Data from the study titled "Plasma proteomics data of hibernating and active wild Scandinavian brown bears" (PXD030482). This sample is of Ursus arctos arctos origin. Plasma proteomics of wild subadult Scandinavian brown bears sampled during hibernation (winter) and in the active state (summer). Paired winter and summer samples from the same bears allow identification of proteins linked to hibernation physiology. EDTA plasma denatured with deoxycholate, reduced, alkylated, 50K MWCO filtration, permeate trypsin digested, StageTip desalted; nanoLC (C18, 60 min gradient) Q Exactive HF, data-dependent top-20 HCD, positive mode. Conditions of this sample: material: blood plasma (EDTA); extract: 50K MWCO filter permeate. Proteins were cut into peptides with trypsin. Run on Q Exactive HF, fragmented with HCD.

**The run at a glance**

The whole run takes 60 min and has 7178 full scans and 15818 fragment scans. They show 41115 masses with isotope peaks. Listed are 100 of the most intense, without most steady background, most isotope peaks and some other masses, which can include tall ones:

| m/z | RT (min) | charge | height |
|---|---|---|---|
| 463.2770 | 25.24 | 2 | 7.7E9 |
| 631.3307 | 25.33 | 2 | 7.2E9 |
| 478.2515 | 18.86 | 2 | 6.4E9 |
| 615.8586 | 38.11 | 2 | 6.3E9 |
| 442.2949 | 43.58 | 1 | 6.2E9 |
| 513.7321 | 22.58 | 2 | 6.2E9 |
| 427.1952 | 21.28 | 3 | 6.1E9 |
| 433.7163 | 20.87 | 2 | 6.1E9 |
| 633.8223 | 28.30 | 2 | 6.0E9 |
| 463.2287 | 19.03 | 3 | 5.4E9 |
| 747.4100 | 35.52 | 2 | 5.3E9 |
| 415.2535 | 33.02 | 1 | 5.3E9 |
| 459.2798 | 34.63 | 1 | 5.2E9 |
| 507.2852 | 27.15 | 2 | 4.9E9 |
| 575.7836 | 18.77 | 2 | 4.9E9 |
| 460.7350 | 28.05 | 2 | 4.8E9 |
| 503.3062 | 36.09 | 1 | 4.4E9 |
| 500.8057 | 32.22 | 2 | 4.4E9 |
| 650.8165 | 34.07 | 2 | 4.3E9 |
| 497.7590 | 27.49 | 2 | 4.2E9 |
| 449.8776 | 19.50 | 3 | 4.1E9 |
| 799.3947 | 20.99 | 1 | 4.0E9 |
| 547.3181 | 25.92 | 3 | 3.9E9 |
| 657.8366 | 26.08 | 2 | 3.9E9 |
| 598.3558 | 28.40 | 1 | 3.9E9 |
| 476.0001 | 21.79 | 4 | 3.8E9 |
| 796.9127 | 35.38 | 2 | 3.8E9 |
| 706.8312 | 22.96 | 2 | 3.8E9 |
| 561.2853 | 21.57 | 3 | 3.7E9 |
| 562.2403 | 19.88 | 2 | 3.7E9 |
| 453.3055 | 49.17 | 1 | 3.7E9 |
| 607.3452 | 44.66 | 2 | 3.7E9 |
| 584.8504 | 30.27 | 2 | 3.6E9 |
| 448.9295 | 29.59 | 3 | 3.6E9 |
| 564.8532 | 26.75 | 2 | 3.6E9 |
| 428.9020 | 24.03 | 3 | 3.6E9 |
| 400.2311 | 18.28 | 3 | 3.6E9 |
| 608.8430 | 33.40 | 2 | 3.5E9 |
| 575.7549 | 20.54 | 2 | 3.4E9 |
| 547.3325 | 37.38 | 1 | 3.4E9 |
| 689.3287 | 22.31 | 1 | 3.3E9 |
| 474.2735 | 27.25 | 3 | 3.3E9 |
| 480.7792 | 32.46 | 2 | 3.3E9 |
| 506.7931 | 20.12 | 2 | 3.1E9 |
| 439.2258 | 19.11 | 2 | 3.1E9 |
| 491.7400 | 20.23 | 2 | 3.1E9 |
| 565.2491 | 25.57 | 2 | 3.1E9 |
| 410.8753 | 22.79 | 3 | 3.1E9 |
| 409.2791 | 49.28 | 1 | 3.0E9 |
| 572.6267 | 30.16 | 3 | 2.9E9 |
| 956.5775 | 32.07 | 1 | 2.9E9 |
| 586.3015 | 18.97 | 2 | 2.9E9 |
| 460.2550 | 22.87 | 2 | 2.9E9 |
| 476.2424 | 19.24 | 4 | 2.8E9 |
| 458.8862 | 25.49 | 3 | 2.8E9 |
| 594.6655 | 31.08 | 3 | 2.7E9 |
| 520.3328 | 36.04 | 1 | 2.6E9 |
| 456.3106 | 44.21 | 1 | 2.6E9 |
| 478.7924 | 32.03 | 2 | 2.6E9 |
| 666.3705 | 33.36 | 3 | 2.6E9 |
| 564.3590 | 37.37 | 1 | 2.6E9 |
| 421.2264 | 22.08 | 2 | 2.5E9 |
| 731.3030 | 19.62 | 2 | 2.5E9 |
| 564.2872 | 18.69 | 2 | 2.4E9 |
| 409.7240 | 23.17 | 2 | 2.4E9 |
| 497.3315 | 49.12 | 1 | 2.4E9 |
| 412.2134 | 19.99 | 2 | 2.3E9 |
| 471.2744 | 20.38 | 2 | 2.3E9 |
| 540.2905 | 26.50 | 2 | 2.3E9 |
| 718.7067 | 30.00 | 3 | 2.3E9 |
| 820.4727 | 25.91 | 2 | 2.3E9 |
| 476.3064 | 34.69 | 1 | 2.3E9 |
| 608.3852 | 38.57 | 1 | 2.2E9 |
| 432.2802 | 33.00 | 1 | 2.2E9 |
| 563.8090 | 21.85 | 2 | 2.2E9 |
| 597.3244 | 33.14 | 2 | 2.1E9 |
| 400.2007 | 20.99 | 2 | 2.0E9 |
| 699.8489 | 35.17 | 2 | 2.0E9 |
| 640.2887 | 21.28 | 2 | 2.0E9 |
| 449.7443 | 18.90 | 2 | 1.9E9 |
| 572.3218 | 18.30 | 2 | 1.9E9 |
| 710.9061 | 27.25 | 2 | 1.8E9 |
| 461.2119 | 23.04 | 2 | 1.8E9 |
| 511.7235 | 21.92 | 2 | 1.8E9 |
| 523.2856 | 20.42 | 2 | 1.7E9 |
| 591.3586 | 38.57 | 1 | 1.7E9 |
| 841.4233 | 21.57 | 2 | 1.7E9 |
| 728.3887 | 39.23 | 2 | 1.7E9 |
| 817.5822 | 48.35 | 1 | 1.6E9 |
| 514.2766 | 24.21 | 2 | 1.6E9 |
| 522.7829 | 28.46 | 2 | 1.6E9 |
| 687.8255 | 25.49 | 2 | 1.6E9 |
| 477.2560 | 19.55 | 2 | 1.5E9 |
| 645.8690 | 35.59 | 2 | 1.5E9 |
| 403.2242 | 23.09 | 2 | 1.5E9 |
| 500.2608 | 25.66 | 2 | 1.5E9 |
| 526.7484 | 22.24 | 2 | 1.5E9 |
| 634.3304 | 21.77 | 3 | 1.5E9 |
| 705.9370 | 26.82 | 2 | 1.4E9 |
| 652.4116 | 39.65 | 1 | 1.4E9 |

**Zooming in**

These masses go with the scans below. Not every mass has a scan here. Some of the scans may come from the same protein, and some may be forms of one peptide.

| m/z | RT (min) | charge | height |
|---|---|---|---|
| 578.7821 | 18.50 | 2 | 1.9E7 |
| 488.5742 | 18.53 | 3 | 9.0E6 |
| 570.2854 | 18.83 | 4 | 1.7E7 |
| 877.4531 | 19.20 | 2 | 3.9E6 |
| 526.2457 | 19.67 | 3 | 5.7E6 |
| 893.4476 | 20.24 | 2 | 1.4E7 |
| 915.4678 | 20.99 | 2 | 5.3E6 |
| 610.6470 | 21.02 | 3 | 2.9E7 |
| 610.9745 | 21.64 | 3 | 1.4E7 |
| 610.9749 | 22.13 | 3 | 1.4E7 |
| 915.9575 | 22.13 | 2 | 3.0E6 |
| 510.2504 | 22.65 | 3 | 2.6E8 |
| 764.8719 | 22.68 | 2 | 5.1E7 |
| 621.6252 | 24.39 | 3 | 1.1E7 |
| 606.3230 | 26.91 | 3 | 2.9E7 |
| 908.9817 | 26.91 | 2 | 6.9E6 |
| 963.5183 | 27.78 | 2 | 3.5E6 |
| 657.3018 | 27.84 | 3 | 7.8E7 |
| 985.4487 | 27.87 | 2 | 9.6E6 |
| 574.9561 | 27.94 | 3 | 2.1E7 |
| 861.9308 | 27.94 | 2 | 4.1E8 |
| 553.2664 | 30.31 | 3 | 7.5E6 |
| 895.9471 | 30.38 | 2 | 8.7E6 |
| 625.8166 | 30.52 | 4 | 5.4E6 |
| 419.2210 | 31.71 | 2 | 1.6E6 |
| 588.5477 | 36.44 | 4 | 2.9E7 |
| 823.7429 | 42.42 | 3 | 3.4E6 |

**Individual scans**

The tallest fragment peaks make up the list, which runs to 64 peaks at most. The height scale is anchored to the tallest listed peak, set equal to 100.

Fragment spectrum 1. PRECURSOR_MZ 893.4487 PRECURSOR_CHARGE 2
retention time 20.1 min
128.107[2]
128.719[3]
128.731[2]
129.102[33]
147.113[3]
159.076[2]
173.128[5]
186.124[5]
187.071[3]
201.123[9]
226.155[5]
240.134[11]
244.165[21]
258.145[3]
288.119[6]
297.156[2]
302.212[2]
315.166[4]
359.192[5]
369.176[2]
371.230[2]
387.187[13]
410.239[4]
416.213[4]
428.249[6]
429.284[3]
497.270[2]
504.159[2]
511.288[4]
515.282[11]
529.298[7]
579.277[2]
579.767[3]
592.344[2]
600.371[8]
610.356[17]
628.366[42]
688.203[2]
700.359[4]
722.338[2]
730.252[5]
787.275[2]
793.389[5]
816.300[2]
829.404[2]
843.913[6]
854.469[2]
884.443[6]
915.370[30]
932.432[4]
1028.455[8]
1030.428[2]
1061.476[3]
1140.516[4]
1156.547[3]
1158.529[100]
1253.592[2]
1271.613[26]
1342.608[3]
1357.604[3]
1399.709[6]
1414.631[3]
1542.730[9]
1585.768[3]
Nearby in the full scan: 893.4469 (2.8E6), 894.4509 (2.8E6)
Explained peaks: no assignments
Assignment: not identified

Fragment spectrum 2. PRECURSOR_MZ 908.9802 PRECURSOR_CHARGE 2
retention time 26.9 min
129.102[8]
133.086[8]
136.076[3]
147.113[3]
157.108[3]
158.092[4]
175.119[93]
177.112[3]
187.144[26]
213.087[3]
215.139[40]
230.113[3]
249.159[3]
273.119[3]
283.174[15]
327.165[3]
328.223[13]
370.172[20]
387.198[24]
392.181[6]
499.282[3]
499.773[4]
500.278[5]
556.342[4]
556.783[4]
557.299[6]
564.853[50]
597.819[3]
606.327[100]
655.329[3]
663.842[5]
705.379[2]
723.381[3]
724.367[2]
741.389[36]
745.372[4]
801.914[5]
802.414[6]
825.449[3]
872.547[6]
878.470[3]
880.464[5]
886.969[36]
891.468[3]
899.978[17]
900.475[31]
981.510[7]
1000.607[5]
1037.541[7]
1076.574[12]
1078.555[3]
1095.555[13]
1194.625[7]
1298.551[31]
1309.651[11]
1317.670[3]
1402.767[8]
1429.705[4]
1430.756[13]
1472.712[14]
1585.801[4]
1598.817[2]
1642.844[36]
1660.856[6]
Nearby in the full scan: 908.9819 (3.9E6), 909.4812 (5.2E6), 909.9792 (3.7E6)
Explained peaks:
y1 +R	175.119
y3 +PD	387.198
y4 +I	500.278
y5 +G	557.299
y7 +PS	741.389
y9++ +TR	499.773
y11++ +VN	606.327
y12++ +D	663.842
y13++ +Y	745.372
y14++ +I	801.914
b2 +TL	215.139
b3 +I	328.223
b6 +YDV	705.379
b9 +NTR	1076.574
b12 +PSG	1317.670
b13 +I	1430.756
b15 +PD	1642.844
y1-H2O	157.108
y1-NH3	158.092
y2-NH3	273.119
y3-NH3	370.172
y7-H2O	723.381
y7-NH3	724.367
y8-NH3	880.464
y9-NH3	981.510
y10-NH3	1095.555
y11-NH3	1194.625
y11-NH3++	597.819
y12-NH3	1309.651
y12-NH3++	655.329
y13-NH3	1472.712
y14-NH3	1585.801
a2	187.144
a13	1402.767
prec-H2O++	899.978
prec-NH3++	900.475
internal-PD	213.087
internal-IYD	392.181
imm(Y)	136.076
y14++ 13C	802.414
Assignment: TLIYDVNTRPSGIPDR (prob. 99%)

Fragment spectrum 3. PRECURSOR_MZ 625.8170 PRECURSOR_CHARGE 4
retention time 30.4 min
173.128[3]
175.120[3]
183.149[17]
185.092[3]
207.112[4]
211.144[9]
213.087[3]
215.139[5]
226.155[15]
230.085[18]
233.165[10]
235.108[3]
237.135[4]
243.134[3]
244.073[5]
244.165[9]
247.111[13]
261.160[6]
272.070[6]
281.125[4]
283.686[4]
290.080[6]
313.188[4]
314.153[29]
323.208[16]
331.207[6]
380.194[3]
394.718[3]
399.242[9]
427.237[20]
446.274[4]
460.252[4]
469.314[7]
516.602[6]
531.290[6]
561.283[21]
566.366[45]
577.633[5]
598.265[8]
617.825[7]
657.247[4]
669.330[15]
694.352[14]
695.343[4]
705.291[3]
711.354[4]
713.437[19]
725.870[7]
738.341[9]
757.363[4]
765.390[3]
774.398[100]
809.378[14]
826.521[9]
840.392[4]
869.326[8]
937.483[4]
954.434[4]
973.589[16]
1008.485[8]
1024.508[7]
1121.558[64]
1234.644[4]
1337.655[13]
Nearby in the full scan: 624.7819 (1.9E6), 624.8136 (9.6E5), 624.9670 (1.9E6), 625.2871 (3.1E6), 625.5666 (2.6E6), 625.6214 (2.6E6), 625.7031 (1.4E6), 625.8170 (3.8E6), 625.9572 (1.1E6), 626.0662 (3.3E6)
Explained peaks:
y2 +PK	244.165
y4 +PK	469.314
y5 +P	566.366
y5++	283.686
y6 +F	713.437
y7 +I	826.521
y8 +F	973.589
b2 +EC[Carbamidomethyl]	290.080
y2-H2O	226.155
b2-H2O	272.070
b5-H2O	657.247
b7-H2O	869.326
b13-H2O++	705.291
Assignment: EC[Carbamidomethyl]PKC[Carbamidomethyl]PDLEGGPSVFIFPPKPK via the M+1 peak (prob. 90%)

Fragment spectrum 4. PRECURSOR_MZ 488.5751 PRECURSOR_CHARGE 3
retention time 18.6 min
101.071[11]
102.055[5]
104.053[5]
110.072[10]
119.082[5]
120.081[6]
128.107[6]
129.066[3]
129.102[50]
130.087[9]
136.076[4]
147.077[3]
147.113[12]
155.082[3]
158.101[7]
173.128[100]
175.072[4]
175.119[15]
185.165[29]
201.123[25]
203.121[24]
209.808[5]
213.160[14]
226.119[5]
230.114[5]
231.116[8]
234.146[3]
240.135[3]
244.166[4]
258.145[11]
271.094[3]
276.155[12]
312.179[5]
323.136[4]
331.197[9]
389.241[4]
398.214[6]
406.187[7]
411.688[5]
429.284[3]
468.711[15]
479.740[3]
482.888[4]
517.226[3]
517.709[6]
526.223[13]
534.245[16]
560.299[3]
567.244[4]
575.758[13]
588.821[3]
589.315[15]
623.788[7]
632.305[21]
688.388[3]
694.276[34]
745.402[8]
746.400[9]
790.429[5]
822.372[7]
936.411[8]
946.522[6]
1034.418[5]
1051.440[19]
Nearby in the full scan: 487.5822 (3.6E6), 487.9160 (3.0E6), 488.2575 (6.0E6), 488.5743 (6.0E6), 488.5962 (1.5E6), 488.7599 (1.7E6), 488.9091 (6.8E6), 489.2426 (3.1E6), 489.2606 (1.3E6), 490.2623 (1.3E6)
Explained peaks:
y1 +R	175.119
y3 +C[Carbamidomethyl]A	406.187
y4 +Q	534.245
y5 +C[Carbamidomethyl]	694.276
y6 +K	822.372
y6++	411.688
y7 +N	936.411
y7++	468.711
y8 +D	1051.440
y8++	526.223
y9++ +V	575.758
y10++ +L	632.305
b2 +TV	201.123
y8-NH3	1034.418
y8-NH3++	517.709
y9-NH3++	567.244
y10-NH3++	623.788
a2	173.128
internal-VL-CO	185.165
internal-VL	213.160
imm(Q)	101.071
Assignment: TVLVDNKC[Carbamidomethyl]QC[Carbamidomethyl]AR (prob. 99%)

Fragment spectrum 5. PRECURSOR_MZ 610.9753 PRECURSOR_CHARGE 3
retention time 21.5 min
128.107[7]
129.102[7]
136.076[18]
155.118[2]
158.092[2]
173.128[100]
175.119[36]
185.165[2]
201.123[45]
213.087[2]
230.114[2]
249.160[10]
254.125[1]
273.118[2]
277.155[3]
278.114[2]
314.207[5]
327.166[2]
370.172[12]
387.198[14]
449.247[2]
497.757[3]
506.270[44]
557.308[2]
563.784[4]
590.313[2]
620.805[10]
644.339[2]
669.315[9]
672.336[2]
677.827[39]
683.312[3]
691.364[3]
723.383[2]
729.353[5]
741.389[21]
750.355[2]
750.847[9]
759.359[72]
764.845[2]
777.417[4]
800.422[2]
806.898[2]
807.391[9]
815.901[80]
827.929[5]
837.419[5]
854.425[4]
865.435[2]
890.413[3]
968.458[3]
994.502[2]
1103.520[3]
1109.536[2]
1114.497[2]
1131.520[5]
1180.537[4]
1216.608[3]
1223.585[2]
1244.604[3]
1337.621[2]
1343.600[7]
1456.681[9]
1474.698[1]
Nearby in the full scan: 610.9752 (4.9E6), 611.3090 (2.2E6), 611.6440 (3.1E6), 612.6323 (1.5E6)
Explained peaks:
y1 +R	175.119
y3 +PD	387.198
y5 +GI	557.308
y6 +S	644.339
y7 +P	741.389
y8++ +R	449.247
y9++ +N	506.270
y10++ +N[Deamidated]	563.784
y11++ +N	620.805
y12++ +N	677.827
y13++ +Y	759.359
y14++ +I	815.901
y15++ +V	865.435
b2 +TV	201.123
b3 +I	314.207
y1-NH3	158.092
y2-NH3	273.118
y3-NH3	370.172
y7-H2O	723.383
y9-NH3	994.502
y9-NH3++	497.757
y10-NH3	1109.536
y11-NH3	1223.585
y12-NH3	1337.621
y12-NH3++	669.315
y13-H2O++	750.355
y13-NH3++	750.847
y14-H2O++	806.898
y14-NH3++	807.391
a2	173.128
internal-PD	213.087
internal-IY-CO	249.160
internal-IY	277.155
internal-YN	278.114
imm(Y)	136.076
Assignment: TVIYNNN[Deamidated]NRPSGIPDR (prob. 98%)

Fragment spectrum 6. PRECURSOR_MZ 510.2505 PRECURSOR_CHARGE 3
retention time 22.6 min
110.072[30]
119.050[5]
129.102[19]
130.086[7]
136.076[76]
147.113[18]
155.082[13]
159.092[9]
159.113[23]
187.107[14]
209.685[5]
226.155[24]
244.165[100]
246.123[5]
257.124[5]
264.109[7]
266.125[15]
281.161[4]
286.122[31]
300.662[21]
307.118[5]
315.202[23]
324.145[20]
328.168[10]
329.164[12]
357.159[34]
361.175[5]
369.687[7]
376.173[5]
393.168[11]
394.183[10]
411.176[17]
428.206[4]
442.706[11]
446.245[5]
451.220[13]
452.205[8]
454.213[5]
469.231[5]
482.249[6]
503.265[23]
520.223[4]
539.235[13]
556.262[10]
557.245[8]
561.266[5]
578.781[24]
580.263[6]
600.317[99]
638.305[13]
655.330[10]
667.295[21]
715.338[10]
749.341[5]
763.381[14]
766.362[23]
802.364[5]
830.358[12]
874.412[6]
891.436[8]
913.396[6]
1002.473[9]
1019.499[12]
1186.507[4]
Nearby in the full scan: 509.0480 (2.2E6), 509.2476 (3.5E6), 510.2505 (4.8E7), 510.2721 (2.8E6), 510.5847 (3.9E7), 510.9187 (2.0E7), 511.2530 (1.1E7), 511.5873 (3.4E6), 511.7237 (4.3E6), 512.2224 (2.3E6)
Explained peaks:
y1 +K	147.113
y2 +P	244.165
y3 +A	315.202
y4 +M	446.245
y5 +G	503.265
y6 +P	600.317
y6++	300.662
y7 +Y	763.381
y8 +Q	891.436
y9 +Q	1019.499
y10++ +H	578.781
y12++ +SW	715.338
b2 +VS	187.107
b5 +WHQ	638.305
b6 +Q	766.362
y1-H2O	129.102
y1-NH3	130.086
y2-H2O	226.155
y8-NH3	874.412
y9-NH3	1002.473
b6-NH3	749.341
a2	159.113
internal-PG	155.082
internal-QQ	257.124
internal-HQ	266.125
internal-PGM	286.122
internal-WH	324.145
internal-PGMA	357.159
internal-SWH-H2O	393.168
internal-HQQ	394.183
internal-SWH	411.176
internal-WHQ	452.205
internal-PGMAP	454.213
internal-SWHQ	539.235
internal-HQQY	557.245
internal-WHQQ	580.263
imm(H)	110.072
imm(Y)	136.076
imm(W)	159.092
Assignment: VSWHQQYPGMAPK (prob. 99%)

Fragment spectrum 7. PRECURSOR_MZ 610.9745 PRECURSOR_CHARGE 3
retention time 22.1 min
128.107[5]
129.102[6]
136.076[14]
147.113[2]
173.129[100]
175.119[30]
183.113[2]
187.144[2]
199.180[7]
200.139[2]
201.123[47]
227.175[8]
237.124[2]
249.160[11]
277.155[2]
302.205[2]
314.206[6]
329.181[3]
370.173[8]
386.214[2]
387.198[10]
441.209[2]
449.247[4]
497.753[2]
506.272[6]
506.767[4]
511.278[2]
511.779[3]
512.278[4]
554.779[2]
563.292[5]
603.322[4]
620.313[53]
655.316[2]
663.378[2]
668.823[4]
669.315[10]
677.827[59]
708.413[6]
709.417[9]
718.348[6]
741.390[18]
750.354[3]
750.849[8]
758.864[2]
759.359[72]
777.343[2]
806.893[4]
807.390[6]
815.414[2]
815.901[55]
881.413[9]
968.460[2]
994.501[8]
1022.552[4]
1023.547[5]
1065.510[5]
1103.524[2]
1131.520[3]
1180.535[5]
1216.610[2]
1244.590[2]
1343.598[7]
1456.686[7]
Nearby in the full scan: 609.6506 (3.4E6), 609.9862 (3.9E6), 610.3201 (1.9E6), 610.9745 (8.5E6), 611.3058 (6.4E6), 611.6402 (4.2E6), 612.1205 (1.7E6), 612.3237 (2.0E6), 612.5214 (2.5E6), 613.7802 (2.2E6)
Same precursor as scan 5. A modification may sit on another residue here, which would move the fragments between the two sites. Shared peaks include scan 5's y1, y3, y7, y8++, y9++, y12++, y13++ and y14++.
Explained peaks:
y1 +R	175.119
y3 +PD	387.198
y7	741.390
y8++ +R	449.247
y9++ +N	506.272
y10++ +N	563.292
y11++ +N	620.313
y12++ +N[Deamidated]	677.827
y13++ +Y	759.359
y14++ +I	815.901
b2 +TV	201.123
b3 +I	314.206
y3-NH3	370.173
y9-NH3	994.501
y9-NH3++	497.753
y10-NH3++	554.779
y12-H2O++	668.823
y12-NH3++	669.315
y13-H2O++	750.354
y13-NH3++	750.849
y14-H2O++	806.893
y14-NH3++	807.390
b2-H2O	183.113
a2	173.129
internal-IY-CO	249.160
internal-IY	277.155
imm(Y)	136.076
Assignment: TVIYN[Deamidated]NNNRPSGIPDR (prob. 98%)

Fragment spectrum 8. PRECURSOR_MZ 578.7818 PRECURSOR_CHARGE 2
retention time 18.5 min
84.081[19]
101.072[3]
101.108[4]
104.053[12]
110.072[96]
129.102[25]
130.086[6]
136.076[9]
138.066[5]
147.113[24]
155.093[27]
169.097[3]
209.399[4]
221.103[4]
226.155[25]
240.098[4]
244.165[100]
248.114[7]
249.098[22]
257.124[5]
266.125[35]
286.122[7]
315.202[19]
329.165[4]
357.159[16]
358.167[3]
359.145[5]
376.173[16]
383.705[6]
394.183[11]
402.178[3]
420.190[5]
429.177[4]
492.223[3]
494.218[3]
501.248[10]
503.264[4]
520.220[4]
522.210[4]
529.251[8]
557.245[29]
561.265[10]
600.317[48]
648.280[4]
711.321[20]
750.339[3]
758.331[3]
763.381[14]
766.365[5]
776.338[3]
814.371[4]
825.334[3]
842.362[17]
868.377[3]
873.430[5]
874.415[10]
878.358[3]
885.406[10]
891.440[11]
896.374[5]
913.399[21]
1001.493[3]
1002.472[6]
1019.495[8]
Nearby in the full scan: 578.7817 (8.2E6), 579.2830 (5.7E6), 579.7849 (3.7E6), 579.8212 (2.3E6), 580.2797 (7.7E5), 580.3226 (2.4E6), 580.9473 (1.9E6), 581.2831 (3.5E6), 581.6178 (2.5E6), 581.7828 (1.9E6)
Against scan 6, this peptide measures about 372.18 Da lighter. Shared peaks include that scan's y1, y2, y3, y5, y6, y7, y8 and y9. Moved by the same mass: that scan's b5 to 266.125 (b2 here), b6 to 394.183 (b3 here).
Explained peaks:
y1 +K	147.113
y2 +P	244.165
y3 +A	315.202
y5 +GM	503.264
y6 +P	600.317
y7 +Y	763.381
y8 +Q	891.440
y9 +Q	1019.495
b2 +HQ	266.125
b3 +Q	394.183
b4 +Y	557.245
b6 +PG	711.321
b7 +M	842.362
b8 +A	913.399
y1-H2O	129.102
y1-NH3	130.086
y2-H2O	226.155
y8-NH3	874.415
y9-NH3	1002.472
b2-H2O	248.114
b2-NH3	249.098
b3-H2O	376.173
b7-NH3	825.334
b8-NH3	896.374
a4	529.251
a7	814.371
a8	885.406
internal-AP	169.097
internal-QQ	257.124
internal-PGM	286.122
internal-PGMA	357.159
internal-QQY	420.190
imm(K-NH3)	84.081
imm(Q)	101.072
imm(K)	101.108
imm(M)	104.053
imm(H)	110.072
imm(Y)	136.076
Assignment: HQQYPGMAPK (prob. 99%)

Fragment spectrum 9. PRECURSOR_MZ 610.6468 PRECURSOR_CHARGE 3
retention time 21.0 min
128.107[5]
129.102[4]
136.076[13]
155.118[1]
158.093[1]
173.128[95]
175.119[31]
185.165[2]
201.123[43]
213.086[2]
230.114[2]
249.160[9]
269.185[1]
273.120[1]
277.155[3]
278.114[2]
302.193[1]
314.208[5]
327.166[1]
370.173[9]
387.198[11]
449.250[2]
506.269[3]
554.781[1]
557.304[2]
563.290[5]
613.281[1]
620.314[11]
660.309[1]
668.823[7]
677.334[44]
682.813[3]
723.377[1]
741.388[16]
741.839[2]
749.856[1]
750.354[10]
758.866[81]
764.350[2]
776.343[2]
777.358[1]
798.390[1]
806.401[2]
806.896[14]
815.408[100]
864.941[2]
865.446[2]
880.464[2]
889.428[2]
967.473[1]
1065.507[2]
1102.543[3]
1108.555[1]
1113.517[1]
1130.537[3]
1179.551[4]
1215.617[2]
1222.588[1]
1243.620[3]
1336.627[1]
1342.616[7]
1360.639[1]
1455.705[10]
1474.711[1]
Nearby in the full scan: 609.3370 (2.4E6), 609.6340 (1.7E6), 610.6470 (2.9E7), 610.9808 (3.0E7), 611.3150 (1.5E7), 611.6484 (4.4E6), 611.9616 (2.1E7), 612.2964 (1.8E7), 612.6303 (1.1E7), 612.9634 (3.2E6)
Relative to scan 7, this peptide measures about 0.98 Da lighter. The peaks in common include that scan's b3, y1, y3, y7, y8++, y9++, y10++ and y11++. Moved by the same mass, divided by the ion's charge: that scan's y12++ to 677.334, y13++ to 758.866, y14++ to 815.408.
Explained peaks:
y1 +R	175.119
y3 +PD	387.198
y5 +GI	557.304
y7 +PS	741.388
y8++ +R	449.250
y9++ +N	506.269
y10++ +N	563.290
y11++ +N	620.314
y12++ +N	677.334
y13++ +Y	758.866
y14++ +I	815.408
y15++ +V	864.941
b2 +TV	201.123
b3 +I	314.208
y1-NH3	158.093
y2-NH3	273.120
y3-NH3	370.173
y7-H2O	723.377
y8-NH3	880.464
y10-NH3	1108.555
y10-NH3++	554.781
y11-NH3	1222.588
y12-NH3	1336.627
y12-NH3++	668.823
y13-H2O++	749.856
y13-NH3++	750.354
y14-H2O++	806.401
y14-NH3++	806.896
a2	173.128
internal-PD	213.086
internal-IY-CO	249.160
internal-IY	277.155
internal-YN	278.114
imm(Y)	136.076
y15++ 13C	865.446
Assignment: TVIYNNNNRPSGIPDR (prob. 99%)

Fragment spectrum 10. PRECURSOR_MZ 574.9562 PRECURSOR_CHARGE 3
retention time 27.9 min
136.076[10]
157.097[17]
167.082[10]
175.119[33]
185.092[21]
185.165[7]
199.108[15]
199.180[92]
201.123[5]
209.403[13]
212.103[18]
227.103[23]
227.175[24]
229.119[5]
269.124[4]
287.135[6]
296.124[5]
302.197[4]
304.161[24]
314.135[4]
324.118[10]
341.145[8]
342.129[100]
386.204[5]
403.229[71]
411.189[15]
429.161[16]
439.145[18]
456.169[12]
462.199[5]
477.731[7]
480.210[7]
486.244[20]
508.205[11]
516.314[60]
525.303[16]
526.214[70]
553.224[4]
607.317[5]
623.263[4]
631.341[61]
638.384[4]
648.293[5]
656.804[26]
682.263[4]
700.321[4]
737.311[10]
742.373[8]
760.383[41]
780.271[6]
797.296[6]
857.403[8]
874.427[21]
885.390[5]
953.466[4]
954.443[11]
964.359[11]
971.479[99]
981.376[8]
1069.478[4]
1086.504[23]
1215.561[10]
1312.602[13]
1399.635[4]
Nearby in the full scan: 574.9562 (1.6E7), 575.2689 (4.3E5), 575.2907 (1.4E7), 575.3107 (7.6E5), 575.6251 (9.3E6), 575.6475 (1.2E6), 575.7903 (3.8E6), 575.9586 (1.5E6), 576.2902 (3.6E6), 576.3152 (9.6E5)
Explained peaks:
y1 +R	175.119
y2 +E	304.161
y3 +V	403.229
y4 +I	516.314
y5 +D	631.341
y6 +E	760.383
y7 +N	874.427
y8 +P	971.479
y8++	486.244
y9 +D	1086.504
y11 +PE	1312.602
y11++	656.804
y12 +S	1399.635
y12++	700.321
b2 +II	227.175
y2-NH3	287.135
y3-NH3	386.204
y6-H2O	742.373
y7-NH3	857.403
y8-H2O	953.466
y8-NH3++	477.731
y9-NH3	1069.478
y11-NH3++	648.293
a2	199.180
internal-PS-CO	157.097
internal-PS-H2O	167.082
internal-PS	185.092
internal-PE-CO	199.108
internal-DI-CO	201.123
internal-PN	212.103
internal-PE	227.103
internal-DI	229.119
internal-SPE-H2O	296.124
internal-SPE	314.135
internal-PED-H2O	324.118
internal-PNE	341.145
internal-PED	342.129
internal-PSPE	411.189
internal-SPED	429.161
internal-EDPN	456.169
internal-PSPED	526.214
internal-PEDPN	553.224
internal-PSPEDP	623.263
Assignment: IIPSPEDPNEDIVER (prob. 99%)

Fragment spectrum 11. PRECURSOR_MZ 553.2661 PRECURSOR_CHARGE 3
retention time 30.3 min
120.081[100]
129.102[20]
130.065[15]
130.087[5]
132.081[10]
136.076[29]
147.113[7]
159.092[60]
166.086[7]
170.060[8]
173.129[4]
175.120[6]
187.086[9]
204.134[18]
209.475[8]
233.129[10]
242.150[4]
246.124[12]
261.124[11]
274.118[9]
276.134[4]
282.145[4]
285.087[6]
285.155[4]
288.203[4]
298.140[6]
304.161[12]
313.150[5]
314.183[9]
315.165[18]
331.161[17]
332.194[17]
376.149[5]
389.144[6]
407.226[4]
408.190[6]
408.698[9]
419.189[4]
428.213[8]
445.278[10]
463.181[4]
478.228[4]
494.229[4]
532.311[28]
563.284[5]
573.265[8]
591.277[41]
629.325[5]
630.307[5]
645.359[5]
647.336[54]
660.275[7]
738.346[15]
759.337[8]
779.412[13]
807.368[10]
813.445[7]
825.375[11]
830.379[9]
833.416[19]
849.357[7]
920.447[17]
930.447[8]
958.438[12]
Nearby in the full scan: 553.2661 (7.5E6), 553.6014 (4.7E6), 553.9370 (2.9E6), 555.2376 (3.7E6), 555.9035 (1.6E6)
Explained peaks:
y1 +K	147.113
y2 +G	204.134
y3 +Q	332.194
y4 +L	445.278
y5 +S	532.311
y6 +D	647.336
y7 +W	833.416
y8 +S	920.447
b3 +KSD	331.161
b3++	166.086
b4 +P	428.213
b5 +Y	591.277
b6 +F	738.346
b7 +S	825.375
y1-H2O	129.102
y1-NH3	130.087
y3-H2O	314.183
y3-NH3	315.165
y6-H2O	629.325
y6-NH3	630.307
y7-NH3++	408.698
b3-H2O	313.150
b5-H2O	573.265
b7-H2O	807.368
a5	563.284
internal-PY-CO	233.129
internal-LQ	242.150
internal-SW-CO	246.124
internal-PY	261.124
internal-SW	274.118
internal-DPY	376.149
internal-SWD	389.144
internal-PYF	408.190
internal-SDPY	463.181
imm(F)	120.081
imm(Y)	136.076
imm(W)	159.092
Assignment: KSDPYFSWDSLQGK (prob. 99%)

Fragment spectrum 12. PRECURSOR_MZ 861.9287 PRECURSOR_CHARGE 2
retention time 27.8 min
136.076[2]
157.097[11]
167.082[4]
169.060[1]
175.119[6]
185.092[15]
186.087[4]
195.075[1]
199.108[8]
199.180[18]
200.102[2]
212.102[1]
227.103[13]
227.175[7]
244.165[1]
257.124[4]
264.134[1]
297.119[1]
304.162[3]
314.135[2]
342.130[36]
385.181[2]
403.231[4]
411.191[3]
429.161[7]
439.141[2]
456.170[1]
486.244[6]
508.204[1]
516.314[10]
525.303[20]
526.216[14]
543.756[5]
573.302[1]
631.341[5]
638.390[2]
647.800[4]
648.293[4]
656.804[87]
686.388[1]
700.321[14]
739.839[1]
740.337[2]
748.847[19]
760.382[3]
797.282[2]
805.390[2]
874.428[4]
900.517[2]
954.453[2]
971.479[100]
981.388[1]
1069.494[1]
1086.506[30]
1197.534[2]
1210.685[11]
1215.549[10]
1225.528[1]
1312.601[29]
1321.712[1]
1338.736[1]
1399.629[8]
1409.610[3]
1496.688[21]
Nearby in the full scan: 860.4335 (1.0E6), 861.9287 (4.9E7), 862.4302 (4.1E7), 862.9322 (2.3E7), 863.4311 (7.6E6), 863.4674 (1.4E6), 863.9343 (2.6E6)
The same neutral mass as scan 10, in a different charge state and at about the same time. The peaks in common include scan 10's y7, y8, y8++, y9, y11, y11++, y12 and y12++.
Explained peaks:
y1 +R	175.119
y2 +E	304.162
y3 +V	403.231
y4 +I	516.314
y5 +D	631.341
y6 +E	760.382
y7 +N	874.428
y8 +P	971.479
y8++	486.244
y9 +D	1086.506
y9++	543.756
y10 +E	1215.549
y11 +P	1312.601
y11++	656.804
y12 +S	1399.629
y12++	700.321
y13 +P	1496.688
y13++	748.847
y14++ +I	805.390
b2 +II	227.175
y8-NH3	954.453
y10-H2O	1197.534
y11-H2O++	647.800
y11-NH3++	648.293
y13-H2O++	739.839
y13-NH3++	740.337
a2	199.180
internal-PS-CO	157.097
internal-PS-H2O	167.082
internal-PS	185.092
internal-PE-CO	199.108
internal-PN	212.102
internal-PE	227.103
internal-SPE	314.135
internal-PED	342.130
internal-SPED	429.161
internal-EDPN	456.170
internal-PSPED	526.216
Assignment: IIPSPEDPNEDIVER (prob. 99%)

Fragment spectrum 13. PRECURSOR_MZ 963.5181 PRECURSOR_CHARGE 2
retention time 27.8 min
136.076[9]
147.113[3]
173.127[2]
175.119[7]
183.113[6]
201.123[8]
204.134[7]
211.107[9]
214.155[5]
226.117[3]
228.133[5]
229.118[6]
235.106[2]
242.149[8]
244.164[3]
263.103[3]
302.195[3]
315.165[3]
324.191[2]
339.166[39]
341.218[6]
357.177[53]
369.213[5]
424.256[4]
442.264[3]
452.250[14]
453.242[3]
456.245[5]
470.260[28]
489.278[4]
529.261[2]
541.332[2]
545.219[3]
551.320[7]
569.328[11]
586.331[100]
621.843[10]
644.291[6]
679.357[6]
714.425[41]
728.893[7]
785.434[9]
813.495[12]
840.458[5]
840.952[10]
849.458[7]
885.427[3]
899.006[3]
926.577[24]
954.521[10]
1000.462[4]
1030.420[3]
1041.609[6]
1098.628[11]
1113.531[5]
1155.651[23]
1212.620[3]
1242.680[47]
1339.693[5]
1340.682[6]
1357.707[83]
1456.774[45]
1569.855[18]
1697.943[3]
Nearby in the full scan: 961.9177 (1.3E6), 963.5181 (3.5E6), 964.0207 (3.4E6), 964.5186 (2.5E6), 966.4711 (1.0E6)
Explained peaks:
y1 +R	175.119
y5	489.278
y6 +P	586.331
y7 +K	714.425
y8 +V	813.495
y9 +L	926.577
y10 +D	1041.609
y11 +G	1098.628
y12 +G	1155.651
y13 +S	1242.680
y13++	621.843
y14 +D	1357.707
y14++	679.357
y15 +V	1456.774
y15++	728.893
y16 +L	1569.855
y16++	785.434
y17++ +Q	849.458
y18++ +V	899.006
b2 +EV	229.118
b3 +Q	357.177
b4 +L	470.260
b5 +V	569.328
b9	885.427
b10 +D	1000.462
b11 +L	1113.531
b12 +V	1212.620
y14-H2O	1339.693
y17-H2O++	840.458
y17-NH3++	840.952
b2-H2O	211.107
b3-H2O	339.166
b4-H2O	452.250
b5-H2O	551.320
a2	201.123
a4	442.264
a5	541.332
prec-H2O++	954.521
internal-QL-CO	214.155
internal-VQ	228.133
internal-QL	242.149
internal-GGSL	315.165
internal-VQL	341.218
internal-QLVD	456.245
Assignment: EVQLVDSGGDLVKPGGSLR (prob. 75%)

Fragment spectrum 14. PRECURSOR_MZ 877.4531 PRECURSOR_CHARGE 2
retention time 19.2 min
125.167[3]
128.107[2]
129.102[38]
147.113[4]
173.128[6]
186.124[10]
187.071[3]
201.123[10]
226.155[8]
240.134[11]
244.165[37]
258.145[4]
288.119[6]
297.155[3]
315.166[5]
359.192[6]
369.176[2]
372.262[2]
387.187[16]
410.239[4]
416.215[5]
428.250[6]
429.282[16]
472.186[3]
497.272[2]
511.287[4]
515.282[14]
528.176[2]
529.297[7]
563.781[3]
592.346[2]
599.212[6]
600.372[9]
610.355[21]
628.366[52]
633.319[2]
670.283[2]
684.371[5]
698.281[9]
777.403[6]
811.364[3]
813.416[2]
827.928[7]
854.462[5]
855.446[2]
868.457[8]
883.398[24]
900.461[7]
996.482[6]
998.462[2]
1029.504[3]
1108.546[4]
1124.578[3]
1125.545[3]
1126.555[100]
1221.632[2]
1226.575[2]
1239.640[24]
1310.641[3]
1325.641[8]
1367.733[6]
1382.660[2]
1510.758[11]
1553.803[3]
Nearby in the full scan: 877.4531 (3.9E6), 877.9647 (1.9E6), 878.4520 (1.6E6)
Explained peaks: no assignments
Assignment: unidentified

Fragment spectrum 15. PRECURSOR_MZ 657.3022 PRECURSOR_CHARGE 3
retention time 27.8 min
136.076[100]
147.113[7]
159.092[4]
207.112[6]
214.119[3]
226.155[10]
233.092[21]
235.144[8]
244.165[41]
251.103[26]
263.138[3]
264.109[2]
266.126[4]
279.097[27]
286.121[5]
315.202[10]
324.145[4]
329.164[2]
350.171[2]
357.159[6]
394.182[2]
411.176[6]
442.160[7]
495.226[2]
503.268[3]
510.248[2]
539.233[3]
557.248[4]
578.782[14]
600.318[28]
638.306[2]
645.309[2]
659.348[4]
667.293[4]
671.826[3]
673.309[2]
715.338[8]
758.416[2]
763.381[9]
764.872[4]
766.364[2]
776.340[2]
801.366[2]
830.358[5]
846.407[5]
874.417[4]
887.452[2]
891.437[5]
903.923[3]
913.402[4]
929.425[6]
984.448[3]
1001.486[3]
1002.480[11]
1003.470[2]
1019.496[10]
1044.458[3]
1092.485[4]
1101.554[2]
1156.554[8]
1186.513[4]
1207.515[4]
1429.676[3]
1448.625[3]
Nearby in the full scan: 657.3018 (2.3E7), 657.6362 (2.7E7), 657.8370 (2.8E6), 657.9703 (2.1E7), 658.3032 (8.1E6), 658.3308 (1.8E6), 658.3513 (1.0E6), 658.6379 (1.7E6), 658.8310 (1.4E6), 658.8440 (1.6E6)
Against scan 6, the neutral mass is about 441.16 Da heavier. Shared peaks include scan 6's y3, y5, y6, y7, y8, y9, y10++ and y12++. Shifted by that mass: that scan's b6 to 1207.515 (b9 here).
Explained peaks:
y1 +K	147.113
y2 +P	244.165
y3 +A	315.202
y5 +GM	503.268
y6 +P	600.318
y7 +Y	763.381
y8 +Q	891.437
y9 +Q	1019.496
y9++	510.248
y10 +H	1156.554
y10++	578.782
y11++ +W	671.826
y12 +S	1429.676
y12++	715.338
y13++ +V	764.872
y14++ +Y	846.407
y15++ +N[Deamidated]	903.923
b2 +YN[Deamidated]	279.097
b3 +Y	442.160
b9	1207.515
y2-H2O	226.155
y8-NH3	874.417
y9-NH3	1002.480
a2	251.103
internal-YV-CO	235.144
internal-YV	263.138
internal-HQ	266.126
internal-PGM	286.121
internal-WH	324.145
internal-YVS	350.171
internal-PGMA	357.159
internal-HQQ	394.182
internal-SWH	411.176
internal-SWHQ	539.233
internal-HQQY	557.248
imm(Y)	136.076
imm(W)	159.092
Assignment: YN[Deamidated]YVSWHQQYPGMAPK (prob. 99%)

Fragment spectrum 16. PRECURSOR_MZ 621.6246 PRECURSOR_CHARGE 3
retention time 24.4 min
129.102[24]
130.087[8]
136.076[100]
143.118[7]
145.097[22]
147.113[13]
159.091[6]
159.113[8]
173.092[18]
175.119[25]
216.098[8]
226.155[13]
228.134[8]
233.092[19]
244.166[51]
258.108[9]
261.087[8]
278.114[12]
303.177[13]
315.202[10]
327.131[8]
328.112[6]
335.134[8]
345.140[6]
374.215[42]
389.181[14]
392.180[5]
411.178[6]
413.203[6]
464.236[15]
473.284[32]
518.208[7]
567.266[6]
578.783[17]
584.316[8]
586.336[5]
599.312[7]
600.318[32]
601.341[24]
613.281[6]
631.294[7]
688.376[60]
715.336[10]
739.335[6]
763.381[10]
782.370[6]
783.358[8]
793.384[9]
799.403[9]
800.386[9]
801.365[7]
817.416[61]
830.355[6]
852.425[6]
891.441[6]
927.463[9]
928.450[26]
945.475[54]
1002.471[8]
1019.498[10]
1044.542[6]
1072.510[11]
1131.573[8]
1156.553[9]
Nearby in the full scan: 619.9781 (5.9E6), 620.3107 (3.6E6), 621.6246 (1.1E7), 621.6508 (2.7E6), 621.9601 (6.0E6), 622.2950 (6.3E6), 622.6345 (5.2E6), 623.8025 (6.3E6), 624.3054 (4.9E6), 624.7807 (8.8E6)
Compared with scan 6, this peptide measures about 334.12 Da heavier. Recurring here: scan 6's y2, y3, y6, y7, y8, y9, y10++ and y12++.
Explained peaks:
y1 +K	147.113
y2 +P	244.166
y3 +A	315.202
y6 +PGM	600.318
y7 +Y	763.381
y8 +Q	891.441
y9 +Q	1019.498
y10 +H	1156.553
y10++	578.783
y12++ +SW	715.336
y14++ +GV	793.384
b2 +YN	278.114
b3 +G	335.134
y1-H2O	129.102
y1-NH3	130.087
y2-H2O	226.155
y9-NH3	1002.471
b2-NH3	261.087
internal-QYP	389.181
internal-SWH	411.178
imm(Y)	136.076
imm(W)	159.091
Assignment: YNGVSWHQQYPGMAPK (prob. 99%)
Probable second peptide in the scan: TAQDTLTSVQESQVAQR, charge 3, m/z 621.31; its peaks: b2 173.092, y1 175.119, y2 303.177, y3 374.215, y4 473.284, y5 601.341, y6 688.376, y7 817.416, y8 945.475, y9 1044.542, y10 1131.573

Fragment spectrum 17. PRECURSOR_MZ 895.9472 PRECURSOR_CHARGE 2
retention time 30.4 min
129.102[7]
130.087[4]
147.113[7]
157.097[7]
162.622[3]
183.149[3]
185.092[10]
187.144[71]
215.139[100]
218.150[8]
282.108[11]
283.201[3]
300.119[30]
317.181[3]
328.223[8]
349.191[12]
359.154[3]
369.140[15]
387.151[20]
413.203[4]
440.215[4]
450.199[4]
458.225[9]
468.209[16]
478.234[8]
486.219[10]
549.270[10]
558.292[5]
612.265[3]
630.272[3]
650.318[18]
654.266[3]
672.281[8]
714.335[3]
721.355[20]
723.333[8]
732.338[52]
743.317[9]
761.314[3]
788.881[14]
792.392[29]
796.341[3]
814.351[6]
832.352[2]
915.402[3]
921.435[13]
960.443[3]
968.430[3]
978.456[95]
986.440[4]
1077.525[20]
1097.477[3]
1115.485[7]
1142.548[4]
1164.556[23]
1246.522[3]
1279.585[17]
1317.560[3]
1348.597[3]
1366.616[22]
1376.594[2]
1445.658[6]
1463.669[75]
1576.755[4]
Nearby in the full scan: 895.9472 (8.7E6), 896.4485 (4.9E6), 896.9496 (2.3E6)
Explained peaks:
y1 +K	147.113
y2 +A	218.150
y3 +M	349.191
y4 +E	478.234
y5 +A	549.270
y6 +T	650.318
y7 +A	721.355
y8 +A	792.392
y9 +E	921.435
y10 +G	978.456
y11 +V	1077.525
y12 +S	1164.556
y13 +D	1279.585
y14 +S	1366.616
y15 +P	1463.669
y15++	732.338
y16 +L	1576.755
y16++	788.881
b2 +TL	215.139
b3 +L	328.223
y1-H2O	129.102
y1-NH3	130.087
y10-H2O	960.443
y14-H2O	1348.597
y15-H2O	1445.658
y15-H2O++	723.333
a2	187.144
internal-VG	157.097
internal-PS	185.092
internal-PSD-H2O	282.108
internal-PSD	300.119
internal-DSVG	359.154
internal-PSDS	387.151
internal-LPSD	413.203
internal-PSDSV	486.219
Assignment: TLLPSDSVGEAATAEMAK (prob. 99%)

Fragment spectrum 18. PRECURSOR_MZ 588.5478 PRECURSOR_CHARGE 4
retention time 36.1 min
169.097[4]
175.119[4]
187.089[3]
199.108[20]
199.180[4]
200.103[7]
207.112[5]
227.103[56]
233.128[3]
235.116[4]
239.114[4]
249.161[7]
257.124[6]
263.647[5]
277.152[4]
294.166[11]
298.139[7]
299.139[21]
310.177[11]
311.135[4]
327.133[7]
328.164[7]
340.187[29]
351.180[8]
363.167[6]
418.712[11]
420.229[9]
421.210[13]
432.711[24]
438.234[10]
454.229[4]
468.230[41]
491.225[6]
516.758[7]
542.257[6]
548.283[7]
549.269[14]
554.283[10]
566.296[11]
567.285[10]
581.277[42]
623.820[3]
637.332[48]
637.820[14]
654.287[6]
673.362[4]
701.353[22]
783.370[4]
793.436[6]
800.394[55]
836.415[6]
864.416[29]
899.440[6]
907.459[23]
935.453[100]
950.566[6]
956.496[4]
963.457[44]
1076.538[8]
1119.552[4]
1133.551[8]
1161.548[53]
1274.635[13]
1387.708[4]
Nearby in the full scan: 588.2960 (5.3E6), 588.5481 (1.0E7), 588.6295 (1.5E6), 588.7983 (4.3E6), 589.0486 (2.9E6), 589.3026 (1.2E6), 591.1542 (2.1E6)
Explained peaks: no assignments
Assignment: unidentified
Several fragments fit a peptide of similar m/z: RHPYFYAPELLYYAQQYK, charge 4, m/z 588.30; its peaks: b2 294.166, y2 310.177, y3 438.234, b4 554.283, y4 566.296, y5 637.332, b5 701.353, y6 800.394, b6 864.416, b7 935.453, y7 963.457, y8 1076.538, b9 1161.548, b10 1274.635, b11 1387.708

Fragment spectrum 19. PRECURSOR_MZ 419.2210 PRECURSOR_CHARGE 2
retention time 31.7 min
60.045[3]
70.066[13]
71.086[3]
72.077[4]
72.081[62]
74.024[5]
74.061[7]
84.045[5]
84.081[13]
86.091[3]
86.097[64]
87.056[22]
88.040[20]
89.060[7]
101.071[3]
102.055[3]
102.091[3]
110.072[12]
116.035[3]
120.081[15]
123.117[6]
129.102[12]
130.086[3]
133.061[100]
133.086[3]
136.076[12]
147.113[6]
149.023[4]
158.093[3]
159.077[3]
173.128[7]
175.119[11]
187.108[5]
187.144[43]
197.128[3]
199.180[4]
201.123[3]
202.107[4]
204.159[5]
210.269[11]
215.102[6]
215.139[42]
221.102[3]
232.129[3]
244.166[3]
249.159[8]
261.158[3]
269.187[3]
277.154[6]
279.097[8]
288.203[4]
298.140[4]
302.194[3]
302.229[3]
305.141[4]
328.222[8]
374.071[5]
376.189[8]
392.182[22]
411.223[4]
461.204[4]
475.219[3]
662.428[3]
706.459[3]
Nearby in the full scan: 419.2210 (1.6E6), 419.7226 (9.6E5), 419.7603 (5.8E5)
Explained peaks:
y1 +N	133.061
y2 +V	232.129
b2 +TL	215.139
b3 +I	328.222
y1-NH3	116.035
y2-NH3	215.102
b2-H2O	197.128
a1	74.061
a2	187.144
internal-IY-CO	249.159
internal-IY	277.154
internal-YD	279.097
internal-IYD	392.182
imm(V)	72.081
imm(L/I)	86.097
imm(N)	87.056
imm(D)	88.040
imm(Y)	136.076
Assignment: TLIYDVN (prob. 75%)

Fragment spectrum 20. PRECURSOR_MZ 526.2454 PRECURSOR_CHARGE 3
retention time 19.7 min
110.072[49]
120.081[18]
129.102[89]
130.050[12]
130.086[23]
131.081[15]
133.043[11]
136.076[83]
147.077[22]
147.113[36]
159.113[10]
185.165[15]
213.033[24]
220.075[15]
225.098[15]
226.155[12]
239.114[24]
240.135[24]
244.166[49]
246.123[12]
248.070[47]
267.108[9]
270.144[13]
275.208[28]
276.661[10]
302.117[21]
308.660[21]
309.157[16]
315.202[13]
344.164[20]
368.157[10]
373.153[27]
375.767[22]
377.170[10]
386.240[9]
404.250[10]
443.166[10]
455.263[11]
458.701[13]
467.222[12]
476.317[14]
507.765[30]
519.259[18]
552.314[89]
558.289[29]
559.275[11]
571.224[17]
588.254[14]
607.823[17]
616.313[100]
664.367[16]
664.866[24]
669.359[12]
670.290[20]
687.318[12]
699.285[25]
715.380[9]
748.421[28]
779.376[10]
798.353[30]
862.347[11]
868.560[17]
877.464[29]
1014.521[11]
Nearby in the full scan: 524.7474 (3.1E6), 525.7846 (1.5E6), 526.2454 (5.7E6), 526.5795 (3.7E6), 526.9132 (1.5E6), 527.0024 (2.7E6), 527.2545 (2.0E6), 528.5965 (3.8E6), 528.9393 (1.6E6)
Compared with scan 6, the neutral mass is about 47.98 Da heavier. Recurring here: that scan's y1, y2 and y3.
Explained peaks:
y1 +K	147.113
y2 +P	244.166
y3 +A	315.202
y5 +GM[Oxidation]	519.259
y6 +P	616.313
y6++	308.660
y7 +Y	779.376
b5	670.290
b6 +Q	798.353
y1-H2O	129.102
y1-NH3	130.086
y2-H2O	226.155
y5-CH4SO	455.263
y6-CH4SO	552.314
y6-CH4SO++	276.661
y7-CH4SO	715.380
a2	159.113
internal-PGM[Oxidation]	302.117
internal-PGM[Oxidation]A	373.153
internal-SW[Dioxidation]H	443.166
internal-SW[Dioxidation]HQ	571.224
imm(H)	110.072
imm(Y)	136.076
Assignment: VSW[Dioxidation]HQQYPGM[Oxidation]APK (prob. 70%) or VSW[Dioxidation]HQQYP[Oxidation]GMAPK (prob. 15%)
Localization is not certain.

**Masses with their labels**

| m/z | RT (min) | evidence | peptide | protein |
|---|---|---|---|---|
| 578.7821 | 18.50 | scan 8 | HQQYPGMAPK | Ig-like domain-containing protein (A0A452U3X5) |
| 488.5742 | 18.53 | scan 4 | TVLVDNKC[Carbamidomethyl]QC[Carbamidomethyl]AR | JCHAIN |
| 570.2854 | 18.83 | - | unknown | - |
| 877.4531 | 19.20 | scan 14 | unknown | - |
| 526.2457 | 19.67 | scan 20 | VSW[Dioxidation]HQQYPGM[Oxidation]APK (site uncertain) | Ig-like domain-containing protein (A0A452U3X5) |
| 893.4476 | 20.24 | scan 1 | unknown | - |
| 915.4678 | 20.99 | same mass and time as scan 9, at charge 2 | TVIYNNNNRPSGIPDR | Ig-like domain-containing protein (A0A452TR36) |
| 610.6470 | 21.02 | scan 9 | TVIYNNNNRPSGIPDR | Ig-like domain-containing protein (A0A452TR36) |
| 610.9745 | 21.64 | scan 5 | TVIYNNN[Deamidated]NRPSGIPDR | Ig-like domain-containing protein (A0A452TR36) |
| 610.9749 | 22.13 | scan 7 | TVIYN[Deamidated]NNNRPSGIPDR | Ig-like domain-containing protein (A0A452TR36) |
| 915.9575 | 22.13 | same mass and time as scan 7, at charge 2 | TVIYN[Deamidated]NNNRPSGIPDR | Ig-like domain-containing protein (A0A452TR36) |
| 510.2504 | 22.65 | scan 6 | VSWHQQYPGMAPK | Ig-like domain-containing protein (A0A452U3X5) |
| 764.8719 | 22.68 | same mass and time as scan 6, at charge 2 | VSWHQQYPGMAPK | Ig-like domain-containing protein (A0A452U3X5) |
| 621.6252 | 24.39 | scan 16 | YNGVSWHQQYPGMAPK | a variant or close relative of Ig-like domain-containing protein (A0A452U3X5) |
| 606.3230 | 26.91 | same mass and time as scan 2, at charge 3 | TLIYDVNTRPSGIPDR | Ig-like domain-containing protein (A0A452U3X5) |
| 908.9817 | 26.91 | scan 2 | TLIYDVNTRPSGIPDR | Ig-like domain-containing protein (A0A452U3X5) |
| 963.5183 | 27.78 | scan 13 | EVQLVDSGGDLVKPGGSLR (uncertain) | - |
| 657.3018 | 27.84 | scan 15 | YN[Deamidated]YVSWHQQYPGMAPK | Ig-like domain-containing protein (A0A452U3X5) |
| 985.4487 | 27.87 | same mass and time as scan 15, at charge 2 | YN[Deamidated]YVSWHQQYPGMAPK | Ig-like domain-containing protein (A0A452U3X5) |
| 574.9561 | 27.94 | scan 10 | IIPSPEDPNEDIVER | JCHAIN |
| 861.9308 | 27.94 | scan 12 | IIPSPEDPNEDIVER | JCHAIN |
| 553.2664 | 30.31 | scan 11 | KSDPYFSWDSLQGK | Inhibitor of carbonic anhydrase isoform X1 (A0A384DI55) |
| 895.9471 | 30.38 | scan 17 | TLLPSDSVGEAATAEMAK | Inhibitor of carbonic anhydrase isoform X1 (A0A384DI55) |
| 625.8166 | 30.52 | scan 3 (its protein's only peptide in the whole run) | EC[Carbamidomethyl]PKC[Carbamidomethyl]PDLEGGPSVFIFPPKPK via the M+1 peak | Ig-like domain-containing protein (A0A452UW45) (rests on one peptide) |
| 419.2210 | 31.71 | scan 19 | TLIYDVN (uncertain) | Ig-like domain-containing protein (A0A452U3X5), if the peptide is right |
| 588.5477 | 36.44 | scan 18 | unknown | - |
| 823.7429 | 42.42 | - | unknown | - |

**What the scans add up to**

- Scans 2, 6, 8, 15, 16 and 20: 5 peptides of Ig-like domain-containing protein (A0A452U3X5, Ursus maritimus) or of its close relatives. Scan 19 may belong here too.
- Scans 4, 10 and 12: 2 peptides of Joining chain of multimeric IgA and IgM (JCHAIN, A0A452QYQ7, Ursus americanus). These scans cover residues 41-52 and 57-71 of its 170 residues.
- Scans 11 and 17: 2 peptides of Inhibitor of carbonic anhydrase isoform X1 (LOC103678998, A0A384DI55, Ursus maritimus). These scans cover residues 153-170 and 453-466 of its 699 residues.